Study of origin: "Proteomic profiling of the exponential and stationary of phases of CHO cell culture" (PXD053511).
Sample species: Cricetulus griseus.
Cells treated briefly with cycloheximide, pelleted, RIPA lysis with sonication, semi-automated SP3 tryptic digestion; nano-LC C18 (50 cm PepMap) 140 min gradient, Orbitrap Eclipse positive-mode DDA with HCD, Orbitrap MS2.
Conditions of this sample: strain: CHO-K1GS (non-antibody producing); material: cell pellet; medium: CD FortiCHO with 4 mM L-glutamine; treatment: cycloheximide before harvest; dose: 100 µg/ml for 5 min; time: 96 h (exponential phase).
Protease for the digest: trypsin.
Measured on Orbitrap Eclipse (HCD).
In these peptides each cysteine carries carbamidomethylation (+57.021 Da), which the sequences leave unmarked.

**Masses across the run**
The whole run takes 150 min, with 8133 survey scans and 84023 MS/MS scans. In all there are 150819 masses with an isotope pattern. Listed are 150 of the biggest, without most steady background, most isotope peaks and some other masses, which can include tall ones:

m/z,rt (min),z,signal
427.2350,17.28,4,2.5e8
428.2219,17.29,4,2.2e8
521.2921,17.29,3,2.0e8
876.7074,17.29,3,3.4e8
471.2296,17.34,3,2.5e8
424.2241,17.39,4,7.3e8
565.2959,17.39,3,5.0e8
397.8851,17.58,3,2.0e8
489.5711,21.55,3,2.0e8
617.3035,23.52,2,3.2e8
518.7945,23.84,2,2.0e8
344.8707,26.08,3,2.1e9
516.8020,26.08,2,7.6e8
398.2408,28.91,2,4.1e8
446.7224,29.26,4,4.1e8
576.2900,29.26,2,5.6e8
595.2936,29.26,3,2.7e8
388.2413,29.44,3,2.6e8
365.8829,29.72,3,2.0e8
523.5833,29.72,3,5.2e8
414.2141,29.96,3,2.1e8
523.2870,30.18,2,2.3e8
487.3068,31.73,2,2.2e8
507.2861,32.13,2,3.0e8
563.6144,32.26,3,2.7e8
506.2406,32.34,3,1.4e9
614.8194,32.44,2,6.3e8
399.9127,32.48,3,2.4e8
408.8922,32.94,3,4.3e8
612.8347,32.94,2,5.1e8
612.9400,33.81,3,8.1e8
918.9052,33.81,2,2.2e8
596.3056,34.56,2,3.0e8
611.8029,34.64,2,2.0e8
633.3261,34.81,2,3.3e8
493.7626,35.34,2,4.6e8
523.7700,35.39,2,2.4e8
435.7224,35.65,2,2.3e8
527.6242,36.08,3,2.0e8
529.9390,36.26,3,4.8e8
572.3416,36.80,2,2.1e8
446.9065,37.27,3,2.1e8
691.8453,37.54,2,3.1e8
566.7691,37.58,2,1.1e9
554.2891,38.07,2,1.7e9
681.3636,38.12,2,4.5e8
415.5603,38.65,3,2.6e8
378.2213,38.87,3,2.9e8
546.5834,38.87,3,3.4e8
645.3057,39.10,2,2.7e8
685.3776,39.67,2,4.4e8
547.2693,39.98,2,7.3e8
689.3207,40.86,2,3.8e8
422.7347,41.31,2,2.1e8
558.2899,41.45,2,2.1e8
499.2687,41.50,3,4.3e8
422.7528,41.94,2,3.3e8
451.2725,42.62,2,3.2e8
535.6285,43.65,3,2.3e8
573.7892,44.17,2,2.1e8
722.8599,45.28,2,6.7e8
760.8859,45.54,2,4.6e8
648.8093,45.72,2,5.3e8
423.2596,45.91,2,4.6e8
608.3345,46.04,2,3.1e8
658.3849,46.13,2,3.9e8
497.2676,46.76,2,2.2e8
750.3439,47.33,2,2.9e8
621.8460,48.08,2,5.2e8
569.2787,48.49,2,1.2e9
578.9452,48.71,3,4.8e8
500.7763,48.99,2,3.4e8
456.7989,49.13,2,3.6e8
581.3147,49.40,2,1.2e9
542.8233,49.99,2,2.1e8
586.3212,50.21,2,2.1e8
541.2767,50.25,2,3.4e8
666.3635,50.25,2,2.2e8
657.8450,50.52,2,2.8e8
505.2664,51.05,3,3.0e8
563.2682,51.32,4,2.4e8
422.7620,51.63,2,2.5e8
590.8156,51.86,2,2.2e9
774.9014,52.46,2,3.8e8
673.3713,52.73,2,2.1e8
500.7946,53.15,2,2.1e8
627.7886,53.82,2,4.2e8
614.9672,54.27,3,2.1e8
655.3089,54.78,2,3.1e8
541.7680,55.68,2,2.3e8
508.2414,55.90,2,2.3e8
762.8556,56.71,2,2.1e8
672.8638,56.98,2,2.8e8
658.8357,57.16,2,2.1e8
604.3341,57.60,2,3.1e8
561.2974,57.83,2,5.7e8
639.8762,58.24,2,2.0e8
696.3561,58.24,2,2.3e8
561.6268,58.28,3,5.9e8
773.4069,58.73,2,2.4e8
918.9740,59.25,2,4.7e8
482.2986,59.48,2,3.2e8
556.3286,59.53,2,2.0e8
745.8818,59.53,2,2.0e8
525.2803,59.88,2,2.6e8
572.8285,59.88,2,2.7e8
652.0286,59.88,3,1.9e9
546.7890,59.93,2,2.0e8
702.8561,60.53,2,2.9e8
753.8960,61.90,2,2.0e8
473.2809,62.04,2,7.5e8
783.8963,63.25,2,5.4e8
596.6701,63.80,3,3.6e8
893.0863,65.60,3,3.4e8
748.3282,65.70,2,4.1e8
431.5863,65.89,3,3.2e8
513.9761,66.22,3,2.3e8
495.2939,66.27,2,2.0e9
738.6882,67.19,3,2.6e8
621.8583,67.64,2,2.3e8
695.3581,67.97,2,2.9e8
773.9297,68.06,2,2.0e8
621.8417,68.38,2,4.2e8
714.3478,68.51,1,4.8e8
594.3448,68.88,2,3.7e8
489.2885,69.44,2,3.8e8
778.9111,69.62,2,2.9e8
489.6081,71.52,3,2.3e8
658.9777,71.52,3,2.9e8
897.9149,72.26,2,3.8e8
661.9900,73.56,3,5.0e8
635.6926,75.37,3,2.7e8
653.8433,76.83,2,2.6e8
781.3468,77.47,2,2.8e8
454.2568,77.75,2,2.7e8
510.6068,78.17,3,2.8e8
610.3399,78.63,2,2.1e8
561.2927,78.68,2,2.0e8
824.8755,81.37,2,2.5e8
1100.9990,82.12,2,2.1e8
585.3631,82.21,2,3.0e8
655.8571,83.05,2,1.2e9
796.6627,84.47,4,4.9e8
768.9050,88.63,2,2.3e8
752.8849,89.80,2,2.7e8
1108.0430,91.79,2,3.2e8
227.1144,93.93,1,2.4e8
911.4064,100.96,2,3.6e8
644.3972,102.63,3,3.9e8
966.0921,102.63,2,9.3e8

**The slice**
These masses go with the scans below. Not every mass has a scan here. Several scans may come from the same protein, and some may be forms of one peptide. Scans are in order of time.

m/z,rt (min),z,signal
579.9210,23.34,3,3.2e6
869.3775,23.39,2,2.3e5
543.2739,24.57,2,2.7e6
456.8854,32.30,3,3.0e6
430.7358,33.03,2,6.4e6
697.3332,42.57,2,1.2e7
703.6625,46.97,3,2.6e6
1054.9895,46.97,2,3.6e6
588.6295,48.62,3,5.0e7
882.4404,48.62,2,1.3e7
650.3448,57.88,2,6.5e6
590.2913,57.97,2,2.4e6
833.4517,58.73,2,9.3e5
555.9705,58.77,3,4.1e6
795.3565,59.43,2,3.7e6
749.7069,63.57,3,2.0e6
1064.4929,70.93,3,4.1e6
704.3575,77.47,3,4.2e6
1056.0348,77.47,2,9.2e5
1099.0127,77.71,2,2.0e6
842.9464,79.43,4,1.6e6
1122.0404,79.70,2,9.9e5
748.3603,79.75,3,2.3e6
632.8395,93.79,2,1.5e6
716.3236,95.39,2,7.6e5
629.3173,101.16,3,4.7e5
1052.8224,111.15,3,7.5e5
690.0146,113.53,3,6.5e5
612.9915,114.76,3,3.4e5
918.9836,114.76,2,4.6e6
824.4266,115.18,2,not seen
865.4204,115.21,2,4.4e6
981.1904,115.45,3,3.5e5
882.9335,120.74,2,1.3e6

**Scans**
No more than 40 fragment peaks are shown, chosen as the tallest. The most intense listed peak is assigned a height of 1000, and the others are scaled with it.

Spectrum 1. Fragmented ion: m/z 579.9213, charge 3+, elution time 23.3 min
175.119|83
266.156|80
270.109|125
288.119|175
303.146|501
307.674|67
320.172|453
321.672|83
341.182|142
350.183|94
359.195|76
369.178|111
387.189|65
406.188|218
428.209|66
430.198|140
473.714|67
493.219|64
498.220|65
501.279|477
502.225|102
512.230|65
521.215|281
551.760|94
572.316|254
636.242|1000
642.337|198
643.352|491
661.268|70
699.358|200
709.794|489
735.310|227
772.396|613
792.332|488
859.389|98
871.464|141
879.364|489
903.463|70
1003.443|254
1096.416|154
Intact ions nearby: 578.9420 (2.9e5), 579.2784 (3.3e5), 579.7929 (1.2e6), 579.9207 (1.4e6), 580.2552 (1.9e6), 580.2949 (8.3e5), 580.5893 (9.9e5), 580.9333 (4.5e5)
Peak assignments: 175.119 y1 +R, 406.188 y3 +CA, 521.215 y4 +D, 636.242 y5 +D, 735.310 y6 +V, 792.332 y7 +G, 879.364 y8 +S, 1096.416 y10 +GC, 661.268 y12++ +PQ, 709.794 y13++ +P, 320.172 b2 +YR, 642.337 b5 +PPQ, 321.672 b5++, 699.358 b6 +G, 350.183 b6++, 859.389 b7 +C, 430.198 b7++, 473.714 b8++ +S, 1003.443 b9 +G, 502.225 b9++, 551.760 b10++ +V, 303.146 b2-NH3, 493.219 b9-H2O++
Possible identities:
1) YRPPQGCSGVDDCAR: 0.99
Looks chimeric with: ESAVEAAPATGR (2+), giving 288.119 b3, 387.189 b4, 501.279 y5, 572.316 y6, 643.352 y7, 772.396 y8, 871.464 y9

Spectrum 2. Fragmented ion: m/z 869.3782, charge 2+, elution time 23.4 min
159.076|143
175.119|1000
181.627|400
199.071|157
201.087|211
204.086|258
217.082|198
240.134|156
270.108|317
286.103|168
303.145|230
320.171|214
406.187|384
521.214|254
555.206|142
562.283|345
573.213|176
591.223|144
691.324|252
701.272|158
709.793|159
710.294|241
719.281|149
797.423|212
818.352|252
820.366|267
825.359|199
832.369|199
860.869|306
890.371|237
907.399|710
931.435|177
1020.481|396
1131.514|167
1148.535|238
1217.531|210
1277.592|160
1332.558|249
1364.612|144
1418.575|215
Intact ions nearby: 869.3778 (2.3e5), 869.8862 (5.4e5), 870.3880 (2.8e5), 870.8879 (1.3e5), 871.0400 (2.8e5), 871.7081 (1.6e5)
Same neutral mass as scan 1, at another charge and at about the same time. Shared peaks include that scan's b2, y1, y3, y4 and y13++.
Peak assignments: 175.119 y1 +R, 406.187 y3 +CA, 521.214 y4 +D, 1418.575 y13, 709.793 y13++, 320.171 b2 +YR, 1217.531 b11, 1332.558 b12 +D, 303.145 b2-NH3, 860.869 p-NH3++, 710.294 y13++ M+1
Possible identities:
1) YRPPQGCSGVDDCAR: 0.90
Looks chimeric with: ASESSEQLSEEKTNEA (2+), giving 159.076 b2, 562.283 y5, 591.223 b6, 691.324 y6, 719.281 b7, 820.366 y7, 832.369 b8, 907.399 y8, 1020.481 y9, 1148.535 y10, 1277.592 y11, 1364.612 y12

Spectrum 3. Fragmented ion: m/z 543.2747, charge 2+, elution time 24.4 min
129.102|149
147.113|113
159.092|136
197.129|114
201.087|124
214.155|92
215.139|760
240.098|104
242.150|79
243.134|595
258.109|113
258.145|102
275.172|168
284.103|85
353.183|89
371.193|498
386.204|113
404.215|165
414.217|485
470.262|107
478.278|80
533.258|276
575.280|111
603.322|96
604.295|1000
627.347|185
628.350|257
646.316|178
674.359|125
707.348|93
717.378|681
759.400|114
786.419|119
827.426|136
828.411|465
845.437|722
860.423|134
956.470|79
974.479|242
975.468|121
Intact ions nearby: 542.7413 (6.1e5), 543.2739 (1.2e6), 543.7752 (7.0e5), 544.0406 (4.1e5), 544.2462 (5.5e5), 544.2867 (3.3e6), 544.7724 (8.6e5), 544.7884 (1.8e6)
Peak assignments: 147.113 y1 +K, 275.172 y3 +AG, 627.347 y7, 129.102 y1-H2O, 258.145 y3-NH3, 284.103 b2-NH3, 159.092 immonium W
Possible identities:
1) WNSAPPASAGK: 0.90

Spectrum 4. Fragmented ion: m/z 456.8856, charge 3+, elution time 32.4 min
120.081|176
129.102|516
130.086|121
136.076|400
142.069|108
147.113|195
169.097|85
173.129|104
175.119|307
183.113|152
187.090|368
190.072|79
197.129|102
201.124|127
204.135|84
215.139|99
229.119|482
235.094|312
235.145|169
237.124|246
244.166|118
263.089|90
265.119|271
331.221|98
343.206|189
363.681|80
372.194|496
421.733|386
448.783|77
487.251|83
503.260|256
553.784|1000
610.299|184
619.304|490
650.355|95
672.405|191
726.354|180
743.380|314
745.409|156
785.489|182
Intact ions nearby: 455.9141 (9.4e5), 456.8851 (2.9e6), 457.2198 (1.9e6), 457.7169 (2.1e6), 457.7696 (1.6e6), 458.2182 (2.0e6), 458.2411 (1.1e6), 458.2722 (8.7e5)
Peak assignments: 175.119 y1 +R, 331.221 y2 +R, 743.380 y6, 372.194 y6++, 421.733 y7++ +V, 503.260 y8++ +Y, 553.784 y9++ +T, 619.304 y10++ +M, 263.089 b2 +MM, 726.354 y6-NH3, 363.681 y6-NH3++, 610.299 y10-H2O++, 235.094 a2, 197.129 internal VP, 237.124 internal TY-CO, 265.119 internal TY, 136.076 immonium Y
Possible identities:
1) MMTYVPEGERR: 0.99

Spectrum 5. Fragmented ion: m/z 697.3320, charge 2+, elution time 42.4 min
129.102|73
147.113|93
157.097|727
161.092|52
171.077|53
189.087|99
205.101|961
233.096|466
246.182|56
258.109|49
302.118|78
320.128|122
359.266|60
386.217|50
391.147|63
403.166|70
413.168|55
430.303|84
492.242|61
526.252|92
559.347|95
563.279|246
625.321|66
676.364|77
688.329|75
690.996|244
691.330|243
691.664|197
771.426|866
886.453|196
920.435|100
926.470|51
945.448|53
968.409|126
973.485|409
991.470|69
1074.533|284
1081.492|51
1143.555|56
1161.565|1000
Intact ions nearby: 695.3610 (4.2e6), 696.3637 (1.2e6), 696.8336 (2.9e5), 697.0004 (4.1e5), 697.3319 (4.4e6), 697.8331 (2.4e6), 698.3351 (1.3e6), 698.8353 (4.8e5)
Peak assignments: 147.113 y1 +K, 246.182 y2 +V, 359.266 y3 +L, 430.303 y4 +A, 559.347 y5 +E, 771.426 y7 +PD, 386.217 y7++, 886.453 y8 +D, 973.485 y9 +S, 1074.533 y10 +T, 1161.565 y11 +S, 233.096 b2 +TM, 320.128 b3 +S, 129.102 y1-H2O, 1143.555 y11-H2O, 302.118 b3-H2O, 403.166 b4-H2O, 205.101 a2, 688.329 p-H2O++, 161.092 internal ST-CO, 171.077 internal ST-H2O, 189.087 internal ST, 391.147 internal STSD, 413.168 internal PDEA, 526.252 internal PDEAL, 625.321 internal PDEALV
Possible identities:
1) TMSTSDPDEALVK: 0.99
Looks chimeric with: QAQQERDELADEIANSSGK (3+), giving 492.242 y5, 563.279 y6, 676.364 y7, 920.435 y9, 991.470 y10

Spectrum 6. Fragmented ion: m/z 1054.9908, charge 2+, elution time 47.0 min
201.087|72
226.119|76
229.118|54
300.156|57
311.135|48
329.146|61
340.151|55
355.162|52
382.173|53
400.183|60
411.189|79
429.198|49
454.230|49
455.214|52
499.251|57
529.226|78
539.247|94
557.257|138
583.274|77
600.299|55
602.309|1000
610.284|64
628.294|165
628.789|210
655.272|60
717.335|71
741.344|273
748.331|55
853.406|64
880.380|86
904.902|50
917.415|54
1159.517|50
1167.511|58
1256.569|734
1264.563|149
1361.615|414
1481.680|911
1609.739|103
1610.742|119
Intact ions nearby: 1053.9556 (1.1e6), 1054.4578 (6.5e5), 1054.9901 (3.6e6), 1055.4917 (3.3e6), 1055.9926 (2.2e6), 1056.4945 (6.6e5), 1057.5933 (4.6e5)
Peak assignments: 602.309 y5, 717.335 y6 +D, 917.415 y8 +AE, 1159.517 y12, 1256.569 y13 +P, 628.789 y13++, 1481.680 y16 +PGA, 741.344 y16++, 1609.739 y18 +GA, 229.118 b2 +EV, 429.198 b4 +EA, 557.257 b6 +AG, 628.294 b7 +A, 853.406 b10 +PGA, 340.151 b3-H2O, 411.189 b4-H2O, 539.247 b6-H2O, 610.284 b7-H2O, 600.299 a7, 201.087 internal EA, 226.119 internal GAP, 300.156 internal VEA, 329.146 internal EAAG, 1610.742 y18 M+1
Possible identities:
1) EVEAAGAPGAPGGGAAEDPAQMR: 0.90

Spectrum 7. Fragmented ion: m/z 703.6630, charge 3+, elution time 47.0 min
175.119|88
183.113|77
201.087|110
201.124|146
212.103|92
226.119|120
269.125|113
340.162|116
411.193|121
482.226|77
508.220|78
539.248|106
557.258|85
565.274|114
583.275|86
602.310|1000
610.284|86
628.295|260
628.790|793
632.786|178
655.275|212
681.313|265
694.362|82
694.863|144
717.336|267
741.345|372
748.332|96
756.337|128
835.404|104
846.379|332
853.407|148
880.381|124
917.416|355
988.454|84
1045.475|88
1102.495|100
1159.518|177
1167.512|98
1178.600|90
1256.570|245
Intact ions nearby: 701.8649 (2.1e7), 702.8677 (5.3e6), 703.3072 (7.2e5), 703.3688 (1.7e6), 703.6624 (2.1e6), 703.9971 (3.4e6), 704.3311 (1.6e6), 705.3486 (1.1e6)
Same neutral mass as scan 6, in a different charge state and at about the same time. Recurring here: that scan's b10, y5, y6, y8, y12, y13, y13++ and y16++.
Peak assignments: 175.119 y1 +R, 602.310 y5, 717.336 y6 +D, 846.379 y7 +E, 917.416 y8 +A, 988.454 y9 +A, 1045.475 y10 +G, 1102.495 y11 +G, 1159.518 y12 +G, 1256.570 y13 +P, 628.790 y13++, 741.345 y16++ +PGA, 557.258 b6, 628.295 b7 +A, 853.407 b10 +PGA, 411.193 b4-H2O, 482.226 b5-H2O, 539.248 b6-H2O, 610.284 b7-H2O, 835.404 b10-H2O, 201.124 a2, 201.087 internal EA, 212.103 internal PGG, 226.119 internal GAP, 269.125 internal PGGG, 340.162 internal PGGGA
Possible identities:
1) EVEAAGAPGAPGGGAAEDPAQMR: 0.99

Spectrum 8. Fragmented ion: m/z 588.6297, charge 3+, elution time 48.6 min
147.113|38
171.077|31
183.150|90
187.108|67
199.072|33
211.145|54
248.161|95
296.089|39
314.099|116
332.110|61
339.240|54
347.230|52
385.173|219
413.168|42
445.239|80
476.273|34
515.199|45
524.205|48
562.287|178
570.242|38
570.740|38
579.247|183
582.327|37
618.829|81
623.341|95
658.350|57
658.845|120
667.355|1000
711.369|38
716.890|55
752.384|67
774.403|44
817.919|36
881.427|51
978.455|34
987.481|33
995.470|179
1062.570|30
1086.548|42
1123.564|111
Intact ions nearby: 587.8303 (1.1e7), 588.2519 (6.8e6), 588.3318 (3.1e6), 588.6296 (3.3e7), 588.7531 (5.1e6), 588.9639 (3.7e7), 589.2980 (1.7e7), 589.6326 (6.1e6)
Peak assignments: 147.113 y1 +K, 248.161 y2 +T, 347.230 y3 +V, 476.273 y4 +E, 623.341 y5 +F, 752.384 y6 +E, 881.427 y7 +E, 995.470 y8 +N, 1123.564 y9 +K, 562.287 y9++, 618.829 y10++ +L, 667.355 y11++ +P, 716.890 y12++ +V, 774.403 y13++ +D, 817.919 y14++ +S, 332.110 b3 +ESD, 658.350 y11-H2O++, 658.845 y11-NH3++, 199.072 b2-H2O, 314.099 b3-H2O, 413.168 b4-H2O, 183.150 internal PL-CO, 211.145 internal PL, 339.240 internal PLK, 582.327 internal PLKNE, 711.369 internal PLKNEE
Possible identities:
1) ESDVPLKNEEFEVTK: 0.99

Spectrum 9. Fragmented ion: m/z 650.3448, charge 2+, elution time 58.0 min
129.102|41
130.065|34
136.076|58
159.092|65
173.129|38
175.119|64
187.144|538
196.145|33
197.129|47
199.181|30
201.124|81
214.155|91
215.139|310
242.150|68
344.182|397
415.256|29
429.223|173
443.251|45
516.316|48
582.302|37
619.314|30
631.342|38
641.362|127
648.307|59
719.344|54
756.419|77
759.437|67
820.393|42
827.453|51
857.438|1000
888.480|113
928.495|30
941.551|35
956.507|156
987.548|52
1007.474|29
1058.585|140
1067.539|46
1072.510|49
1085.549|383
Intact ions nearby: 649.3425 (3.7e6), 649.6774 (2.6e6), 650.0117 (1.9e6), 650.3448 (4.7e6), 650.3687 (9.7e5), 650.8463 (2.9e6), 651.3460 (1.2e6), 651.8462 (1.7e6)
Peak assignments: 175.119 y1 +R, 516.316 y4 +EIV, 631.342 y5 +D, 857.438 y7 +PE, 429.223 y7++, 956.507 y8 +V, 1085.549 y9 +E, 215.139 b2 +TI, 344.182 b3 +E, 443.251 b4 +V, 1067.539 y9-H2O, 197.129 b2-H2O, 187.144 a2, 415.256 a4
Possible identities:
1) TIEVPEDEIVR: 0.99
Looks chimeric with: QIAVETQEILR (2+), giving 242.150 b2, 759.437 y6, 888.480 y7, 987.548 y8, 1058.585 y9

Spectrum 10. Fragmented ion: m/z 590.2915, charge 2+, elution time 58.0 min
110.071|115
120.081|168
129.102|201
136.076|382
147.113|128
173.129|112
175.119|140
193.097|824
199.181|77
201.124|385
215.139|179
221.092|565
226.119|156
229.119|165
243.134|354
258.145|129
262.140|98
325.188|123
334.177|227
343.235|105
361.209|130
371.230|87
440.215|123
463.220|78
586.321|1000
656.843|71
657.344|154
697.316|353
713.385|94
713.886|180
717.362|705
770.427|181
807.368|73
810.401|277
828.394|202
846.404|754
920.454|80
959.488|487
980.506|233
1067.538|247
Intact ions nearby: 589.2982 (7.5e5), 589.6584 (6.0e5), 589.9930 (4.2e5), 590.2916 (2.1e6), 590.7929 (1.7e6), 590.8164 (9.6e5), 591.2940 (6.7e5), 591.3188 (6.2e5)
Peak assignments: 147.113 y1 +K, 262.140 y2 +D, 361.209 y3 +V, 586.321 y5 +PQ, 717.362 y6 +M, 846.404 y7 +E, 959.488 y8 +L, 221.092 b2 +GY, 334.177 b3 +L, 463.220 b4 +E, 129.102 y1-H2O, 828.394 y7-H2O, 193.097 a2, 215.139 internal LE-CO, 226.119 internal PQ, 243.134 internal LE, 325.188 internal PQV, 440.215 internal PQVD, 136.076 immonium Y
Possible identities:
1) GYLEMPQVDK: 0.99

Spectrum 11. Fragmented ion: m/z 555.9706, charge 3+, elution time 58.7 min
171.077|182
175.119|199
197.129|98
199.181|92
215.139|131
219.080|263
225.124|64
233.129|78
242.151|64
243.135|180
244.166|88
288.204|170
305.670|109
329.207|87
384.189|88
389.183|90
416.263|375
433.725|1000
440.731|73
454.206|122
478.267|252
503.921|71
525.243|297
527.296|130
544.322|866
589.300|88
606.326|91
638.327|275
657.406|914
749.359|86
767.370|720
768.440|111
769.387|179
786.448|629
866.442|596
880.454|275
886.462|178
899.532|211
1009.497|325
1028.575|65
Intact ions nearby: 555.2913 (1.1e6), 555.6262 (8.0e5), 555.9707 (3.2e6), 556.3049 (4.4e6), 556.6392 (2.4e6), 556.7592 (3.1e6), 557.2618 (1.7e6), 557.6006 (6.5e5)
Peak assignments: 175.119 y1 +R, 288.204 y2 +L, 416.263 y3 +Q, 544.322 y4 +Q, 657.406 y5 +L, 329.207 y5++, 786.448 y6 +E, 899.532 y7 +L, 1028.575 y8 +E, 454.206 b4, 525.243 b5 +A, 638.327 b6 +L, 767.370 b7 +E, 384.189 b7++, 880.454 b8 +L, 440.731 b8++, 1009.497 b9 +E, 527.296 y4-NH3, 768.440 y6-H2O, 171.077 b2-H2O, 749.359 b7-H2O, 215.139 internal LE-CO, 225.124 internal LE-H2O, 242.151 internal LQ, 243.135 internal LE
Possible identities:
1) TSHQALELELQQLR: 0.99
Looks chimeric with: DMPYQPFSK (2+), giving 478.267 y4, 606.326 y5, 769.387 y6, 866.442 y7

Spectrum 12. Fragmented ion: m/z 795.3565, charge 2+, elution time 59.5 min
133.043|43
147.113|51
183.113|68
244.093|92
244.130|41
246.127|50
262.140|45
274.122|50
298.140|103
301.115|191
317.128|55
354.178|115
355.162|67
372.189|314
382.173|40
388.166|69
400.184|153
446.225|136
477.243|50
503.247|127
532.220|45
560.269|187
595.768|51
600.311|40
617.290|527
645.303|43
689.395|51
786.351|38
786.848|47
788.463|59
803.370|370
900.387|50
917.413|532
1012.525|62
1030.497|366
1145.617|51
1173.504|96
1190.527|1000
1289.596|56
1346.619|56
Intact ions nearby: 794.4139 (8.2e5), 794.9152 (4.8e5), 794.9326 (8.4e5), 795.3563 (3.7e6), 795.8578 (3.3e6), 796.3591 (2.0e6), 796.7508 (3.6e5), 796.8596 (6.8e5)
Peak assignments: 147.113 y1 +K, 262.140 y2 +D, 446.225 y4 +PS, 503.247 y5 +G, 560.269 y6 +G, 617.290 y7 +G, 803.370 y8 +W, 917.413 y9 +N, 1030.497 y10 +L, 1190.527 y11 +C, 595.768 y11++, 1289.596 y12 +V, 645.303 y12++, 1346.619 y13 +G, 244.093 b3 +GAD, 301.115 b4 +G, 400.184 b5 +V, 244.130 y2-H2O, 900.387 y9-NH3, 1173.504 y11-NH3, 382.173 b5-H2O, 372.189 a5, 786.351 p-H2O++, 786.848 p-NH3++, 246.127 internal CL-CO, 274.122 internal CL, 317.128 internal GVC, 388.166 internal CLN, 133.043 immonium C(cam)
Possible identities:
1) GADGVCLNWGGGPSDK: 0.99

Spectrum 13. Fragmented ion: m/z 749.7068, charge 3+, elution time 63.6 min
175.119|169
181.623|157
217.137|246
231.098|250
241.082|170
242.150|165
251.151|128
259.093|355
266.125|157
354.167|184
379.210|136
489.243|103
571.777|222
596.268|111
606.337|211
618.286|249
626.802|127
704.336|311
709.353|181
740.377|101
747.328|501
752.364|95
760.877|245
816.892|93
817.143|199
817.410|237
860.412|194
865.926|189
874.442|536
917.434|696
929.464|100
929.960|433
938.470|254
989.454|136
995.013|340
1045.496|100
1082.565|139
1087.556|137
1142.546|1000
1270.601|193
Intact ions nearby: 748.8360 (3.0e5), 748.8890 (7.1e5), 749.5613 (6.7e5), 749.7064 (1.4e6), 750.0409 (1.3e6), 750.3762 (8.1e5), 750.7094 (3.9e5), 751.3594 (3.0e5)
Peak assignments: 175.119 y1 +R, 489.243 y4 +ENA, 618.286 y5 +E, 747.328 y6 +E, 860.412 y7 +L, 917.434 y8 +G, 1045.496 y9 +Q, 1142.546 y10 +P, 571.777 y10++, 1270.601 y11 +Q, 704.336 y12++ +H, 760.877 y13++ +L, 874.442 y15++ +NL, 938.470 y16++ +Q, 995.013 y17++ +L, 259.093 b2 +EE, 626.802 y11-H2O++, 752.364 y13-NH3++, 865.926 y15-NH3++, 929.464 y16-H2O++, 929.960 y16-NH3++, 241.082 b2-H2O, 354.167 b3-H2O, 596.268 b5-H2O, 709.353 b6-H2O, 1087.556 b9-H2O, 231.098 a2, 242.150 internal LQ, 251.151 internal LH, 266.125 internal HQ, 379.210 internal LHQ
Possible identities:
1) EELQNLLHQPQGLEEENAR: 0.99

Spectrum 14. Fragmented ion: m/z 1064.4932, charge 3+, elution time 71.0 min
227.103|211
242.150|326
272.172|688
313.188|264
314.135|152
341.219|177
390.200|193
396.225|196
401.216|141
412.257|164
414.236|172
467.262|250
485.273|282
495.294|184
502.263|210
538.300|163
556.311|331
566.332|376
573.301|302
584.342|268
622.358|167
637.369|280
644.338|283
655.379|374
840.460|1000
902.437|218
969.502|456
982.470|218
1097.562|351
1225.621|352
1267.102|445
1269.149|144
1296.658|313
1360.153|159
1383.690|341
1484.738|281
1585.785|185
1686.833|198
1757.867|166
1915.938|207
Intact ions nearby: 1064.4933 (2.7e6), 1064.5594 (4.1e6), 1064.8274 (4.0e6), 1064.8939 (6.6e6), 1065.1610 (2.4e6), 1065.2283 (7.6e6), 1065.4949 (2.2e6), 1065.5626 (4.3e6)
Peak assignments: 390.200 y4, 902.437 y18++, 1267.102 y26++, 1360.153 y28++ +SV, 982.470 y30+++ +PE
Possible identities:
1) MDPESVGASQALSDPSKADGEELTGTLDGEGK: 0.60
2) other: 0.40
Looks chimeric with: AVAVATAAPATPAAISAATTTSAQQEPVAATEPR (3+), giving 242.150 b3, 272.172 y2, 341.219 b4, 401.216 y3, 412.257 b5, 502.263 y4, 573.301 y5, 584.342 b7, 644.338 y6, 655.379 b8, 840.460 y8, 969.502 y9, 1097.562 y10, 1225.621 y11, 1296.658 y12, 1383.690 y13, 1484.738 y14, 1585.785 y15, 1686.833 y16, 1757.867 y17, 1915.938 y19

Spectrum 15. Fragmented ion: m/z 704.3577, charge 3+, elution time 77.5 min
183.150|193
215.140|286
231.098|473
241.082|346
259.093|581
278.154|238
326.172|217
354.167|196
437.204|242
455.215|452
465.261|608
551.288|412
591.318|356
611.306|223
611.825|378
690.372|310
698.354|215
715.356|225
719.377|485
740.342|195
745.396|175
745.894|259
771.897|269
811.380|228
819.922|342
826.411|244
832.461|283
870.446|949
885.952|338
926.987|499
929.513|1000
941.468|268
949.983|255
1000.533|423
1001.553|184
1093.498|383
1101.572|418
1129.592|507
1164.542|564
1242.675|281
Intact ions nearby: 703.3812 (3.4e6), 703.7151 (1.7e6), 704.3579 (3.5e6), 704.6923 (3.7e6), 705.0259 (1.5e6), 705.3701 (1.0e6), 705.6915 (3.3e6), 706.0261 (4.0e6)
Peak assignments: 278.154 y2 +MK, 591.318 y5 +AEI, 719.377 y6 +Q, 832.461 y7 +L, 929.513 y8 +P, 465.261 y8++, 1129.592 y10 +EA, 1242.675 y11 +L, 690.372 y12++ +H, 819.922 y14++ +MQ, 870.446 y15++ +T, 926.987 y16++ +I, 259.093 b2 +EE, 745.396 y13-H2O++, 745.894 y13-NH3++, 241.082 b2-H2O, 354.167 b3-H2O, 455.215 b4-H2O, 1093.498 b9-H2O, 1164.542 b10-H2O, 231.098 a2, 698.354 p-H2O+++, 215.140 internal IT
Possible identities:
1) EEITMQHLEAPLQAEIMK: 0.99

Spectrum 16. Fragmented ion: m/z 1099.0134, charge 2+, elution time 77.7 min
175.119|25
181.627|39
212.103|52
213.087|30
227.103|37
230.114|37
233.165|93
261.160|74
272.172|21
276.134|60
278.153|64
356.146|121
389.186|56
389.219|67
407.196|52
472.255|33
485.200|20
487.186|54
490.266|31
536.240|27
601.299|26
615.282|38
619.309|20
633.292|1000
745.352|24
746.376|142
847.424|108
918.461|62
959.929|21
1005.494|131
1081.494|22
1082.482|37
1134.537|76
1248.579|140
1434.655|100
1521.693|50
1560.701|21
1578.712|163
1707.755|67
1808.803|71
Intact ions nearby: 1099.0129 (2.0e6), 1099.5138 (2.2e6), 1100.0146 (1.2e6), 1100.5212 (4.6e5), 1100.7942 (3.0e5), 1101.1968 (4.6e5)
Peak assignments: 278.153 y2 +MK, 407.196 y3 +E, 536.240 y4 +E, 633.292 y5 +P, 746.376 y6 +L, 847.424 y7 +T, 918.461 y8 +A, 1005.494 y9 +S, 1134.537 y10 +E, 1248.579 y11 +N, 1434.655 y12 +W, 1521.693 y13 +S, 1578.712 y14 +G, 1707.755 y15 +E, 1808.803 y16 +T, 261.160 b2 +LF, 389.219 b3 +Q, 490.266 b4 +T, 619.309 b5 +E, 389.186 y3-H2O, 615.282 y5-H2O, 1560.701 y14-H2O, 959.929 y17-H2O++, 472.255 b4-H2O, 601.299 b5-H2O, 745.352 b7-H2O, 233.165 a2, 212.103 internal QT-H2O, 227.103 internal PE, 230.114 internal QT, 276.134 internal FQ, 356.146 internal PEE, 487.186 internal PEEM
Possible identities:
1) LFQTEGSWNESATLPEEMK: 0.99

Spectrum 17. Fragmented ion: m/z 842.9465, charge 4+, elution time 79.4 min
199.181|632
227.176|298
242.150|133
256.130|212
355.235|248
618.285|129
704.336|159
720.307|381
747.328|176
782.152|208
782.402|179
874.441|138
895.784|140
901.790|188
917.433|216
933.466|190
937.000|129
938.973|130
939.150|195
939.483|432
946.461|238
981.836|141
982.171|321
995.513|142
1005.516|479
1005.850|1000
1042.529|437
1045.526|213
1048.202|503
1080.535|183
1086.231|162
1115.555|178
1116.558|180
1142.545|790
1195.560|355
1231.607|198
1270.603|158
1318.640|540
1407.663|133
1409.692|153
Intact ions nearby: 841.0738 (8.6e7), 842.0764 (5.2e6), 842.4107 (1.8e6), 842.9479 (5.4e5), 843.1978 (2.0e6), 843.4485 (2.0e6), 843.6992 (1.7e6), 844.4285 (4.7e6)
Relative to scan 13, this peptide measures about 1121.66 Da heavier. Recurring here: scan 13's y5, y6, y8, y10, y11, y12++ and y15++.
Peak assignments: 618.285 y5, 747.328 y6 +E, 917.433 y8 +GL, 1142.545 y10 +PQ, 1270.603 y11 +Q, 1407.663 y12 +H, 704.336 y12++, 874.441 y15++ +NLL, 939.150 y24+++, 981.836 y25+++ +Q, 1005.516 y26+++ +A, 1048.202 y27+++ +Q, 227.176 b2 +LL, 355.235 b3 +Q, 199.181 a2, 242.150 internal LQ, 939.483 y24+++ M+1, 982.171 y25+++ M+1, 1005.850 y26+++ M+1
Possible identities:
1) LLQAQLQAQKEELQNLLHQPQGLEEENAR: 0.90
Looks chimeric with: SPAISWVNNLEVDSR (2+), giving 256.130 b3, 946.461 y8, 1045.526 y9, 1231.607 y10, 1318.640 y11

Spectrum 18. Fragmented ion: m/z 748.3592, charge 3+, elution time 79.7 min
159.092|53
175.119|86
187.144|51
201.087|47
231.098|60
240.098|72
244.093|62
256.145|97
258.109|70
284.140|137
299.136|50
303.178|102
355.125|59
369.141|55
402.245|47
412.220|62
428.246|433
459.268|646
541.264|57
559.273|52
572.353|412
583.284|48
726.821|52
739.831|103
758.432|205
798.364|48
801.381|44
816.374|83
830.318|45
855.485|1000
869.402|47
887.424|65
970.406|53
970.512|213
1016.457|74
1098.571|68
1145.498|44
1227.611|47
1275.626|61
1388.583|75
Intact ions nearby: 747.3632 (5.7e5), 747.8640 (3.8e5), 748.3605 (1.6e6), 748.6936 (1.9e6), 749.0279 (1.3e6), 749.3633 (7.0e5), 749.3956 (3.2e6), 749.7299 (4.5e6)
Peak assignments: 175.119 y1 +R, 303.178 y2 +Q, 402.245 y3 +V, 459.268 y4 +G, 572.353 y5 +L, 758.432 y6 +W, 855.485 y7 +P, 428.246 y7++, 970.512 y8 +D, 1098.571 y9 +Q, 1227.611 y10 +E, 559.273 b6, 816.374 b8 +QE, 1016.457 b10 +AE, 1145.498 b11 +E, 1388.583 b13 +QD, 299.136 b4-H2O, 412.220 b5-H2O, 541.264 b6-H2O, 798.364 b8-H2O, 869.402 b9-H2O, 201.087 internal EA, 240.098 internal EQ-H2O, 244.093 internal QD, 256.145 internal PW-CO, 258.109 internal EQ, 284.140 internal PW, 159.092 immonium W
Possible identities:
1) GATSLEQEAEEQDPWLGVQR: 0.99

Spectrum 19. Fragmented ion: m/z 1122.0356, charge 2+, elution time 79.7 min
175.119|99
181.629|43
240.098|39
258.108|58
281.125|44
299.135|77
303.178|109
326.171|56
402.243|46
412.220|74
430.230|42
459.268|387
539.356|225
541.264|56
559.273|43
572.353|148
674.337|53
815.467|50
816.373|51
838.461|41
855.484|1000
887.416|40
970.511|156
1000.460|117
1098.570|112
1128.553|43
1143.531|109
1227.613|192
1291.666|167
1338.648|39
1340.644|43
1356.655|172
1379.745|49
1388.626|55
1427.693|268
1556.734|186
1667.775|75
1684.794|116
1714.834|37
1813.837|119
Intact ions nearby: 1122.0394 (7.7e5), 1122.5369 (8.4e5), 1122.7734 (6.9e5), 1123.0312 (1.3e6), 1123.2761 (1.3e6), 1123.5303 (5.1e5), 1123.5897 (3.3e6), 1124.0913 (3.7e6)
The same neutral mass as scan 18, in a different charge state and at about the same time. Shared peaks include that scan's y2, y3, y4, y5, y7, y8, y9 and y10.
Peak assignments: 175.119 y1 +R, 303.178 y2 +Q, 402.243 y3 +V, 459.268 y4 +G, 572.353 y5 +L, 855.484 y7 +PW, 970.511 y8 +D, 1098.570 y9 +Q, 1227.613 y10 +E, 1356.655 y11 +E, 1427.693 y12 +A, 1556.734 y13 +E, 1684.794 y14 +Q, 1813.837 y15 +E, 430.230 b5, 559.273 b6 +E, 816.373 b8 +QE, 887.416 b9 +A, 838.461 y7-NH3, 1338.648 y11-H2O, 1667.775 y14-NH3, 299.135 b4-H2O, 412.220 b5-H2O, 541.264 b6-H2O, 240.098 internal EQ-H2O, 258.108 internal EQ
Possible identities:
1) GATSLEQEAEEQDPWLGVQR: 0.99

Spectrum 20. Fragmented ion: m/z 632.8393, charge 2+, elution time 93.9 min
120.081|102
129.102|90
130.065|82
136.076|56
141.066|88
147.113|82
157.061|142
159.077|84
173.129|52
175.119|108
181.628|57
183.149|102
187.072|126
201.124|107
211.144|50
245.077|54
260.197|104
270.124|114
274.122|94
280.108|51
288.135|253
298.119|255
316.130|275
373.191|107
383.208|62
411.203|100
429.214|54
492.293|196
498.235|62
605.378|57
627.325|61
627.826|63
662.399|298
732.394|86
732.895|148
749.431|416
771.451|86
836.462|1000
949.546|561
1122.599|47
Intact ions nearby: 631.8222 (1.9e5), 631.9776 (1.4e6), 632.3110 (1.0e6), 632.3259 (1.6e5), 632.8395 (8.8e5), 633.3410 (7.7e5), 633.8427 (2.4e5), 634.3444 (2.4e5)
Peak assignments: 175.119 y1 +R, 492.293 y4 +GFL, 605.378 y5 +L, 662.399 y6 +G, 749.431 y7 +S, 836.462 y8 +S, 949.546 y9 +L, 316.130 b2 +EW, 429.214 b3 +L, 298.119 b2-H2O, 411.203 b3-H2O, 498.235 b4-H2O, 288.135 a2, 173.129 internal LS-CO, 201.124 internal LS, 120.081 immonium F
Possible identities:
1) EWLSSGLGFLR: 0.99

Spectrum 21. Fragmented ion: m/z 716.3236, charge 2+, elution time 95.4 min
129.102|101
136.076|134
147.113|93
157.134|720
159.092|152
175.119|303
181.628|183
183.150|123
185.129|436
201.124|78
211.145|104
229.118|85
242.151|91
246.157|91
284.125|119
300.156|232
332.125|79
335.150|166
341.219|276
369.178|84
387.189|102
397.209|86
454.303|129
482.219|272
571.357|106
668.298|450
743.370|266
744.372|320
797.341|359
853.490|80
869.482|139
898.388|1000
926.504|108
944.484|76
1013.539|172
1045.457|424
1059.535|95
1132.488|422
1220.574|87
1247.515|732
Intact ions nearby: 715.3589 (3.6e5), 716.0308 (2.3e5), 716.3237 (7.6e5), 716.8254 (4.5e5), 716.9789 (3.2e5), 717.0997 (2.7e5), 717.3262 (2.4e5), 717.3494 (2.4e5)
Peak assignments: 175.119 y1 +R, 335.150 y2 +C, 482.219 y3 +F, 668.298 y4 +W, 797.341 y5 +E, 898.388 y6 +T, 1045.457 y7 +F, 1132.488 y8 +S, 1247.515 y9 +D, 185.129 b2 +AL, 300.156 b3 +D, 387.189 b4 +S, 369.178 b4-H2O, 157.134 a2, 201.124 internal LD-CO, 229.118 internal LD, 159.092 immonium W
Possible identities:
1) ALDSFTEWFCR: 0.99

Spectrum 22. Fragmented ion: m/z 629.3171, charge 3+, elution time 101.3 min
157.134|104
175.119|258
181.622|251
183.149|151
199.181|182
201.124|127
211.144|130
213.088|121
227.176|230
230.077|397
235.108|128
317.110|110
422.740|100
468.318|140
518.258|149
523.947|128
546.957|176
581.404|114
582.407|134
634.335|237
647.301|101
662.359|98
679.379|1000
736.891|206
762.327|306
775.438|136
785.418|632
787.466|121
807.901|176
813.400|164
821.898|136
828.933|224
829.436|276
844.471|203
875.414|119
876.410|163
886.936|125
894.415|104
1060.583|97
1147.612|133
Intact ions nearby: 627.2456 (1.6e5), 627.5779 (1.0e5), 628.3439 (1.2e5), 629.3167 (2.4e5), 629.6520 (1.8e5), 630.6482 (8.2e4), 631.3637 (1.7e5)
Peak assignments: 175.119 y1 +R, 787.466 y6, 1060.583 y8 +SW, 1147.612 y9 +S, 679.379 y11++ +PL, 736.891 y12++ +D, 785.418 y13++ +P, 523.947 y13+++, 828.933 y14++ +S, 230.077 b2 +DN, 317.110 b3 +S, 183.149 internal PL-CO, 201.124 internal LS, 211.144 internal PL, 213.088 internal PD, 829.436 y14++ M+1
Possible identities:
1) DNSPDPLSSWEELLKR: 0.99
Looks chimeric with: ILAIGLINEALDEGDAQK (3+), giving 227.176 b2, 468.318 b5, 518.258 y5, 581.404 b6, 647.301 y6, 762.327 y7, 875.414 y8

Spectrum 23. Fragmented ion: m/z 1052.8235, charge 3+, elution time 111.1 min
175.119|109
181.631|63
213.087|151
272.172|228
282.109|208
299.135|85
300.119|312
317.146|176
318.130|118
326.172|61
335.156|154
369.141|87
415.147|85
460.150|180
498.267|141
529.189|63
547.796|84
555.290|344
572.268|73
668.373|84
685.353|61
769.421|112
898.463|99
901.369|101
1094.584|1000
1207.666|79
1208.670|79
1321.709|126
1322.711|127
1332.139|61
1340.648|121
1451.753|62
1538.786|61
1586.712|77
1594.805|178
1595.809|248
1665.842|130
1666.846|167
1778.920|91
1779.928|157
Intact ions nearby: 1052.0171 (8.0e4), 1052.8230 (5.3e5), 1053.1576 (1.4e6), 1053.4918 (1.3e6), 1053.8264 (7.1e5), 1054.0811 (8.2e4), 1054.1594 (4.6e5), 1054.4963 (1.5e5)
Peak assignments: 175.119 y1 +R, 272.172 y2 +P, 498.267 y4 +PE, 555.290 y5 +G, 668.373 y6 +L, 769.421 y7 +T, 898.463 y8 +E, 1094.584 y10 +PV, 547.796 y10++, 1207.666 y11 +L, 1321.709 y12 +N, 1594.805 y15 +GSE, 1665.842 y16 +A, 1778.920 y17 +L, 318.130 b3 +[+42.0106]-TSS, 213.087 b2-H2O, 300.119 b3-H2O, 460.150 b4-H2O, 326.172 internal PVE, 415.147 internal PDSD, 529.189 internal PDSDN, 1208.670 y11 M+1, 1322.711 y12 M+1, 1595.809 y15 M+1, 1666.846 y16 M+1, 1779.928 y17 M+1
Possible identities:
1) [+42.0106]-TSSCPDSDNSWVLAGSENLPVETLGPEPR: 0.99

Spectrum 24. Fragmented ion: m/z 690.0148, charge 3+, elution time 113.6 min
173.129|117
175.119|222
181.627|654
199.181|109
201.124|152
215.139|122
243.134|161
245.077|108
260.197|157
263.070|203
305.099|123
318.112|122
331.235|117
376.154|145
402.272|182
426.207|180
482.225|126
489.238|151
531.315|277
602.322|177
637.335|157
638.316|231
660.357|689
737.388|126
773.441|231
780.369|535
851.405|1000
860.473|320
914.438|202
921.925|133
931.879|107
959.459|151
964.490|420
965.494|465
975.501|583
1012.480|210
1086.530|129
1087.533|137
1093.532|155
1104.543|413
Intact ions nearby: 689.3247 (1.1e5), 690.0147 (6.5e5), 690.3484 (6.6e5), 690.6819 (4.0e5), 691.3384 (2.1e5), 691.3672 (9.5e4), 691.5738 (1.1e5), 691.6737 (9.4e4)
Peak assignments: 260.197 y2 +LK, 331.235 y3 +A, 402.272 y4 +A, 531.315 y5 +E, 660.357 y6 +E, 773.441 y7 +L, 860.473 y8 +S, 975.501 y9 +D, 1104.543 y10 +E, 780.369 b6, 851.405 b7 +A, 426.207 b7++, 964.490 b8 +L, 1093.532 b9 +E, 1086.530 y10-H2O, 173.129 internal SL-CO, 201.124 internal SL, 215.139 internal LE-CO, 243.134 internal LE, 245.077 internal ED, 965.494 b8 M+1, 1087.533 y10-H2O M+1
Possible identities:
1) FRDFVDALEDSLEEAALK: 0.99

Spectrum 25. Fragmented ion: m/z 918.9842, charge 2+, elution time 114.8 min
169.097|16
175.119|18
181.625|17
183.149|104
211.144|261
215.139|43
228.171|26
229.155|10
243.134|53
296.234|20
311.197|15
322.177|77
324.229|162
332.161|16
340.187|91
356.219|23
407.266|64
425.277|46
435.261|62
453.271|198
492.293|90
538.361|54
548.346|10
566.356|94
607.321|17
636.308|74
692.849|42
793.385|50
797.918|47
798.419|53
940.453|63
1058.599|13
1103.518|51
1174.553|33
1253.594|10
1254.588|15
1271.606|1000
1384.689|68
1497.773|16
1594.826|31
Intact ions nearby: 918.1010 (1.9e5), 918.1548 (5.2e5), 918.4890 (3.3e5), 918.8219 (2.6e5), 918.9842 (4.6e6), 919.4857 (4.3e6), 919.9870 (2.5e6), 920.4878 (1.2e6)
Peak assignments: 175.119 y1 +R, 492.293 y4 +GIF, 607.321 y5 +D, 793.385 y7 +GE, 940.453 y8 +F, 1103.518 y9 +Y, 1174.553 y10 +A, 1271.606 y11 +P, 636.308 y11++, 1384.689 y12 +L, 692.849 y12++, 1497.773 y13 +L, 1594.826 y14 +P, 797.918 y14++, 243.134 b2 +EL, 340.187 b3 +P, 453.271 b4 +L, 566.356 b5 +L, 1253.594 y11-H2O, 1254.588 y11-NH3, 322.177 b3-H2O, 435.261 b4-H2O, 548.346 b5-H2O, 215.139 a2, 425.277 a4, 538.361 a5, 169.097 internal PA, 183.149 internal LP-CO, 211.144 internal LP, 324.229 internal LPL, 332.161 internal PAY, 798.419 y14++ M+1
Possible identities:
1) ELPLLPAYFGEDGIFR: 0.99

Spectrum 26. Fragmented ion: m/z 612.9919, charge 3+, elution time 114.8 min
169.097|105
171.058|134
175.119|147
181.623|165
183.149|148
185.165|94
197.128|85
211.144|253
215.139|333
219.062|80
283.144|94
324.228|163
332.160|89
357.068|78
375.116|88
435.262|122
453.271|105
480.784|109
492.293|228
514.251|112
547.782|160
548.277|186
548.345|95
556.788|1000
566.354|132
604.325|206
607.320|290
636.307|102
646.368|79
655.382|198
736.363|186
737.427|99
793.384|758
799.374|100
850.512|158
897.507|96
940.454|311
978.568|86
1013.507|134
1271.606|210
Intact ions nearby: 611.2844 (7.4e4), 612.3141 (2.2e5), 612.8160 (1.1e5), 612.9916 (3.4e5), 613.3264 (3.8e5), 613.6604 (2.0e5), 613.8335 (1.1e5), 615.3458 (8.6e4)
The same neutral mass as scan 25, in a different charge state and at about the same time. The peaks in common include scan 25's b5, y1, y4, y5, y7, y8, y11 and y11++.
Peak assignments: 175.119 y1 +R, 492.293 y4 +GIF, 607.320 y5 +D, 736.363 y6 +E, 793.384 y7 +G, 940.454 y8 +F, 1271.606 y11 +PAY, 636.307 y11++, 453.271 b4, 566.354 b5 +L, 897.507 b8 +PAY, 435.262 b4-H2O, 548.345 b5-H2O, 215.139 a2, 169.097 internal PA, 183.149 internal LP-CO, 211.144 internal LP, 324.228 internal LPL, 332.160 internal PAY, 655.382 internal PLLPAY
Possible identities:
1) ELPLLPAYFGEDGIFR: 0.99

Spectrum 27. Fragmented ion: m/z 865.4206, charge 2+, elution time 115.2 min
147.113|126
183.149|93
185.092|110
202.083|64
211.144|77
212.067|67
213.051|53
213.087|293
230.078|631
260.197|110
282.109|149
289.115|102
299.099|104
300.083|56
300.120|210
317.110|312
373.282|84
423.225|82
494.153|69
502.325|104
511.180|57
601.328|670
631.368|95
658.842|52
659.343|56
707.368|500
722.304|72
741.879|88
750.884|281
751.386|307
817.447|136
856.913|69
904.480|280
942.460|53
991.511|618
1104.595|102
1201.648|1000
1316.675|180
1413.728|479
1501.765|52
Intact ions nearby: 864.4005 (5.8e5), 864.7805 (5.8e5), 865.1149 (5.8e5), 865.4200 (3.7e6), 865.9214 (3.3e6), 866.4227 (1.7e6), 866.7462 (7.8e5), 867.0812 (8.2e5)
Relative to scan 22, this peptide measures about 156.10 Da lighter. The peaks in common include scan 22's b2 and b3. Moved by the same mass, divided by the ion's charge: that scan's y6 to 631.368 (y5 here), y8 to 904.480 (y7 here), y9 to 991.511 (y8 here), y11++ to 601.328 (y10++ here), y12++ to 658.842 (y11++ here).
Peak assignments: 147.113 y1 +K, 260.197 y2 +L, 373.282 y3 +L, 502.325 y4 +E, 631.368 y5 +E, 817.447 y6 +W, 904.480 y7 +S, 991.511 y8 +S, 1104.595 y9 +L, 1201.648 y10 +P, 601.328 y10++, 1316.675 y11 +D, 658.842 y11++, 1413.728 y12 +P, 707.368 y12++, 750.884 y13++ +S, 230.078 b2 +DN, 317.110 b3 +S, 741.879 y13-H2O++, 212.067 b2-H2O, 213.051 b2-NH3, 299.099 b3-H2O, 300.083 b3-NH3, 511.180 b5-H2O, 722.304 b7-NH3, 202.083 a2, 289.115 a3, 856.913 p-NH3++, 183.149 internal PL-CO, 185.092 internal SP, 211.144 internal PL, 213.087 internal PD, 282.109 internal SPD-H2O, 300.120 internal SPD, 423.225 internal PDPL, 659.343 y11++ M+1, 751.386 y13++ M+1
Possible identities:
1) DNSPDPLSSWEELLK: 0.99

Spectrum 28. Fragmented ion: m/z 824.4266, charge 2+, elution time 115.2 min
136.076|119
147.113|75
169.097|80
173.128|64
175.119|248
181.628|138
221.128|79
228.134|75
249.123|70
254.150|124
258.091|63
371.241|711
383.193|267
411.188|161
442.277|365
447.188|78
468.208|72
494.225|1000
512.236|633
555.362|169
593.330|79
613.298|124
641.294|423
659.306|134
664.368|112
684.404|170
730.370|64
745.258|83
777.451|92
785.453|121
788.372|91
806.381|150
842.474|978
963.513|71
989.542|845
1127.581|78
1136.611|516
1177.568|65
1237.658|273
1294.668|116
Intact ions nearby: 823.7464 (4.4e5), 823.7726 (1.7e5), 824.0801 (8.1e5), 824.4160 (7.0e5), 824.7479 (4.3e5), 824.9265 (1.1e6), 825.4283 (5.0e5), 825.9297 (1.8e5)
Peak assignments: 175.119 y1 +R, 371.241 y3 +PV, 442.277 y4 +A, 555.362 y5 +L, 684.404 y6 +E, 785.453 y7 +T, 842.474 y8 +G, 989.542 y9 +F, 1136.611 y10 +F, 1237.658 y11 +T, 411.188 b4, 512.236 b5 +T, 659.306 b6 +F, 494.225 b5-H2O, 641.294 b6-H2O, 383.193 a4, 169.097 internal AP, 221.128 internal TF-CO, 249.123 internal TF
Possible identities:
1) [-17.0265]-QEGLTFFGTELAPVR: 0.99

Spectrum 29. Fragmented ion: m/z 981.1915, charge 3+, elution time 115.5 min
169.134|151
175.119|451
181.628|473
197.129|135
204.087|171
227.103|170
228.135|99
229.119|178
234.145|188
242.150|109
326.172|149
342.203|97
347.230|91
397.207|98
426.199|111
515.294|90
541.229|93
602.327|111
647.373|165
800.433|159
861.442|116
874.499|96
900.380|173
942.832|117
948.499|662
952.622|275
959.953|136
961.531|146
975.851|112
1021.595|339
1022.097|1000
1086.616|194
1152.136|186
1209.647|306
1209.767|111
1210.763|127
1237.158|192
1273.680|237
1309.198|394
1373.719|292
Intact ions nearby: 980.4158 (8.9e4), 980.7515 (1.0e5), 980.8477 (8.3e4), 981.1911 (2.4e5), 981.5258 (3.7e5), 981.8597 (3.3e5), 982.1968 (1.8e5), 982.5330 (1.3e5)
Peak assignments: 234.145 y2 +SK, 347.230 y3 +I, 647.373 y7, 874.499 y9 +NL, 961.531 y10 +S, 1021.595 y19++, 197.129 b2 +VP, 326.172 b3 +E, 397.207 b4 +A, 900.380 b8, 169.134 a2, 228.135 internal LGG, 426.199 internal PEAQ, 541.229 internal PEAQD
Possible identities:
1) VPEAQDMEPPRPIFLFLSNLGGSVISK: 0.90

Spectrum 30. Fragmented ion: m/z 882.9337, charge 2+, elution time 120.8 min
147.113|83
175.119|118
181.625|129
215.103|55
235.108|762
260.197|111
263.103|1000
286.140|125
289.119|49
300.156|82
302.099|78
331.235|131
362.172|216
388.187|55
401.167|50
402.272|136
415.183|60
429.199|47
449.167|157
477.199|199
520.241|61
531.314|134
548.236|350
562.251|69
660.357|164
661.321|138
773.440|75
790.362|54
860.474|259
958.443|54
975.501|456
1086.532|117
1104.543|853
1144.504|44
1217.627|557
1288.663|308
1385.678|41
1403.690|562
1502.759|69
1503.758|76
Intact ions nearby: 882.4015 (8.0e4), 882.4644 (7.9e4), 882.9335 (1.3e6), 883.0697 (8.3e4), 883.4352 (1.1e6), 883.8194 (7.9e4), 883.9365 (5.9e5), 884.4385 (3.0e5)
Relative to scan 24, this peptide measures about 303.17 Da lighter. Recurring here: scan 24's y3, y4, y5, y6, y7, y8, y9 and y10. Shifted by that mass: that scan's b6 to 477.199 (b4 here), b7 to 548.236 (b5 here), b8 to 661.321 (b6 here), b9 to 790.362 (b7 here).
Peak assignments: 147.113 y1 +K, 260.197 y2 +L, 331.235 y3 +A, 402.272 y4 +A, 531.314 y5 +E, 660.357 y6 +E, 773.440 y7 +L, 860.474 y8 +S, 975.501 y9 +D, 1104.543 y10 +E, 1217.627 y11 +L, 1288.663 y12 +A, 1403.690 y13 +D, 1502.759 y14 +V, 263.103 b2 +DF, 362.172 b3 +V, 477.199 b4 +D, 548.236 b5 +A, 661.321 b6 +L, 790.362 b7 +E, 1086.532 y10-H2O, 1385.678 y13-H2O, 235.108 a2, 520.241 a5, 215.103 internal VD, 286.140 internal VDA, 300.156 internal DAL, 401.167 internal EEAA, 429.199 internal DALE, 1503.758 y14 M+1
Possible identities:
1) DFVDALEDSLEEAALK: 0.99

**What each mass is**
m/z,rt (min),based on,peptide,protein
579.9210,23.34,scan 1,YRPPQGCSGVDDCAR,Pbxip1
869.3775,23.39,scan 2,YRPPQGCSGVDDCAR,Pbxip1
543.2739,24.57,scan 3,WNSAPPASAGK,Mtdh
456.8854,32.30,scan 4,MMTYVPEGERR,Tor3a
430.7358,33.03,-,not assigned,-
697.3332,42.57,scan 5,TMSTSDPDEALVK,Mtdh
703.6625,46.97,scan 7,EVEAAGAPGAPGGGAAEDPAQMR,Mtdh
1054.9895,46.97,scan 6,EVEAAGAPGAPGGGAAEDPAQMR,Mtdh
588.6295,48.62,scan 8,ESDVPLKNEEFEVTK,Mydgf
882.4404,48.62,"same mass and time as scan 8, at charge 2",ESDVPLKNEEFEVTK,Mydgf
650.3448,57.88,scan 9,TIEVPEDEIVR,Mtdh
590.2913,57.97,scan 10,GYLEMPQVDK,Tor3a
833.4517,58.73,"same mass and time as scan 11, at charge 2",TSHQALELELQQLR,Pbxip1
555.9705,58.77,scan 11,TSHQALELELQQLR,Pbxip1
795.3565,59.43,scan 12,GADGVCLNWGGGPSDK,Pbxip1
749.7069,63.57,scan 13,EELQNLLHQPQGLEEENAR,Pbxip1
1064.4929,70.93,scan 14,MDPESVGASQALSDPSKADGEELTGTLDGEGK (uncertain),"Pbxip1, if the peptide is right"
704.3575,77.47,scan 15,EEITMQHLEAPLQAEIMK,Tor3a
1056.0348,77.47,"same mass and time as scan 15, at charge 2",EEITMQHLEAPLQAEIMK,Tor3a
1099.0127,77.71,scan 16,LFQTEGSWNESATLPEEMK,Pbxip1
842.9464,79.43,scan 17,LLQAQLQAQKEELQNLLHQPQGLEEENAR,Pbxip1
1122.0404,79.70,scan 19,GATSLEQEAEEQDPWLGVQR,Tor3a
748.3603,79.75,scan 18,GATSLEQEAEEQDPWLGVQR,Tor3a
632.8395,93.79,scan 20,EWLSSGLGFLR,Mtdh
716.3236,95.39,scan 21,ALDSFTEWFCR,Tor3a
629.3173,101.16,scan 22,DNSPDPLSSWEELLKR,Pbxip1
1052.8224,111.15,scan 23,[+42.0106]-TSSCPDSDNSWVLAGSENLPVETLGPEPR,Pbxip1
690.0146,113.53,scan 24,FRDFVDALEDSLEEAALK,Pbxip1
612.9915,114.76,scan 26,ELPLLPAYFGEDGIFR,Pbxip1
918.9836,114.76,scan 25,ELPLLPAYFGEDGIFR,Pbxip1
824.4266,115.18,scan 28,[-17.0265]-QEGLTFFGTELAPVR,Pbxip1
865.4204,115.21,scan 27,DNSPDPLSSWEELLK,Pbxip1
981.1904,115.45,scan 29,VPEAQDMEPPRPIFLFLSNLGGSVISK,Tor3a
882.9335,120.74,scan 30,DFVDALEDSLEEAALK,Pbxip1

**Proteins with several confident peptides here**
- Scans 1, 2, 11, 12, 13, 16, 17, 22, 23, 24, 25, 26, 27, 28 and 30: 13 peptides of Pre-B-cell leukemia transcription factor-interacting protein 1 isoform X1 (Pbxip1, A0A9J7J9V7). These scans cover residues 2-30, 63-81, 285-313, 323-336, 349-364, 639-654, 656-685, 709-724 and 730-747 of its 805 residues. Scan 14 may belong here too.
- Scans 3, 5, 6, 7, 9 and 20: 5 peptides of Metadherin (Mtdh, A0A8C2QFL3). These scans cover residues 23-33, 90-112, 137-147, 309-319 and 497-509 of its 587 residues.
- Scans 4, 10, 15, 18, 19, 21 and 29: 6 peptides of Torsin-3A (Tor3a, A0A9J7G3X0). These scans cover residues 56-75, 124-134, 178-187, 284-310, 323-340 and 397-407 of its 425 residues.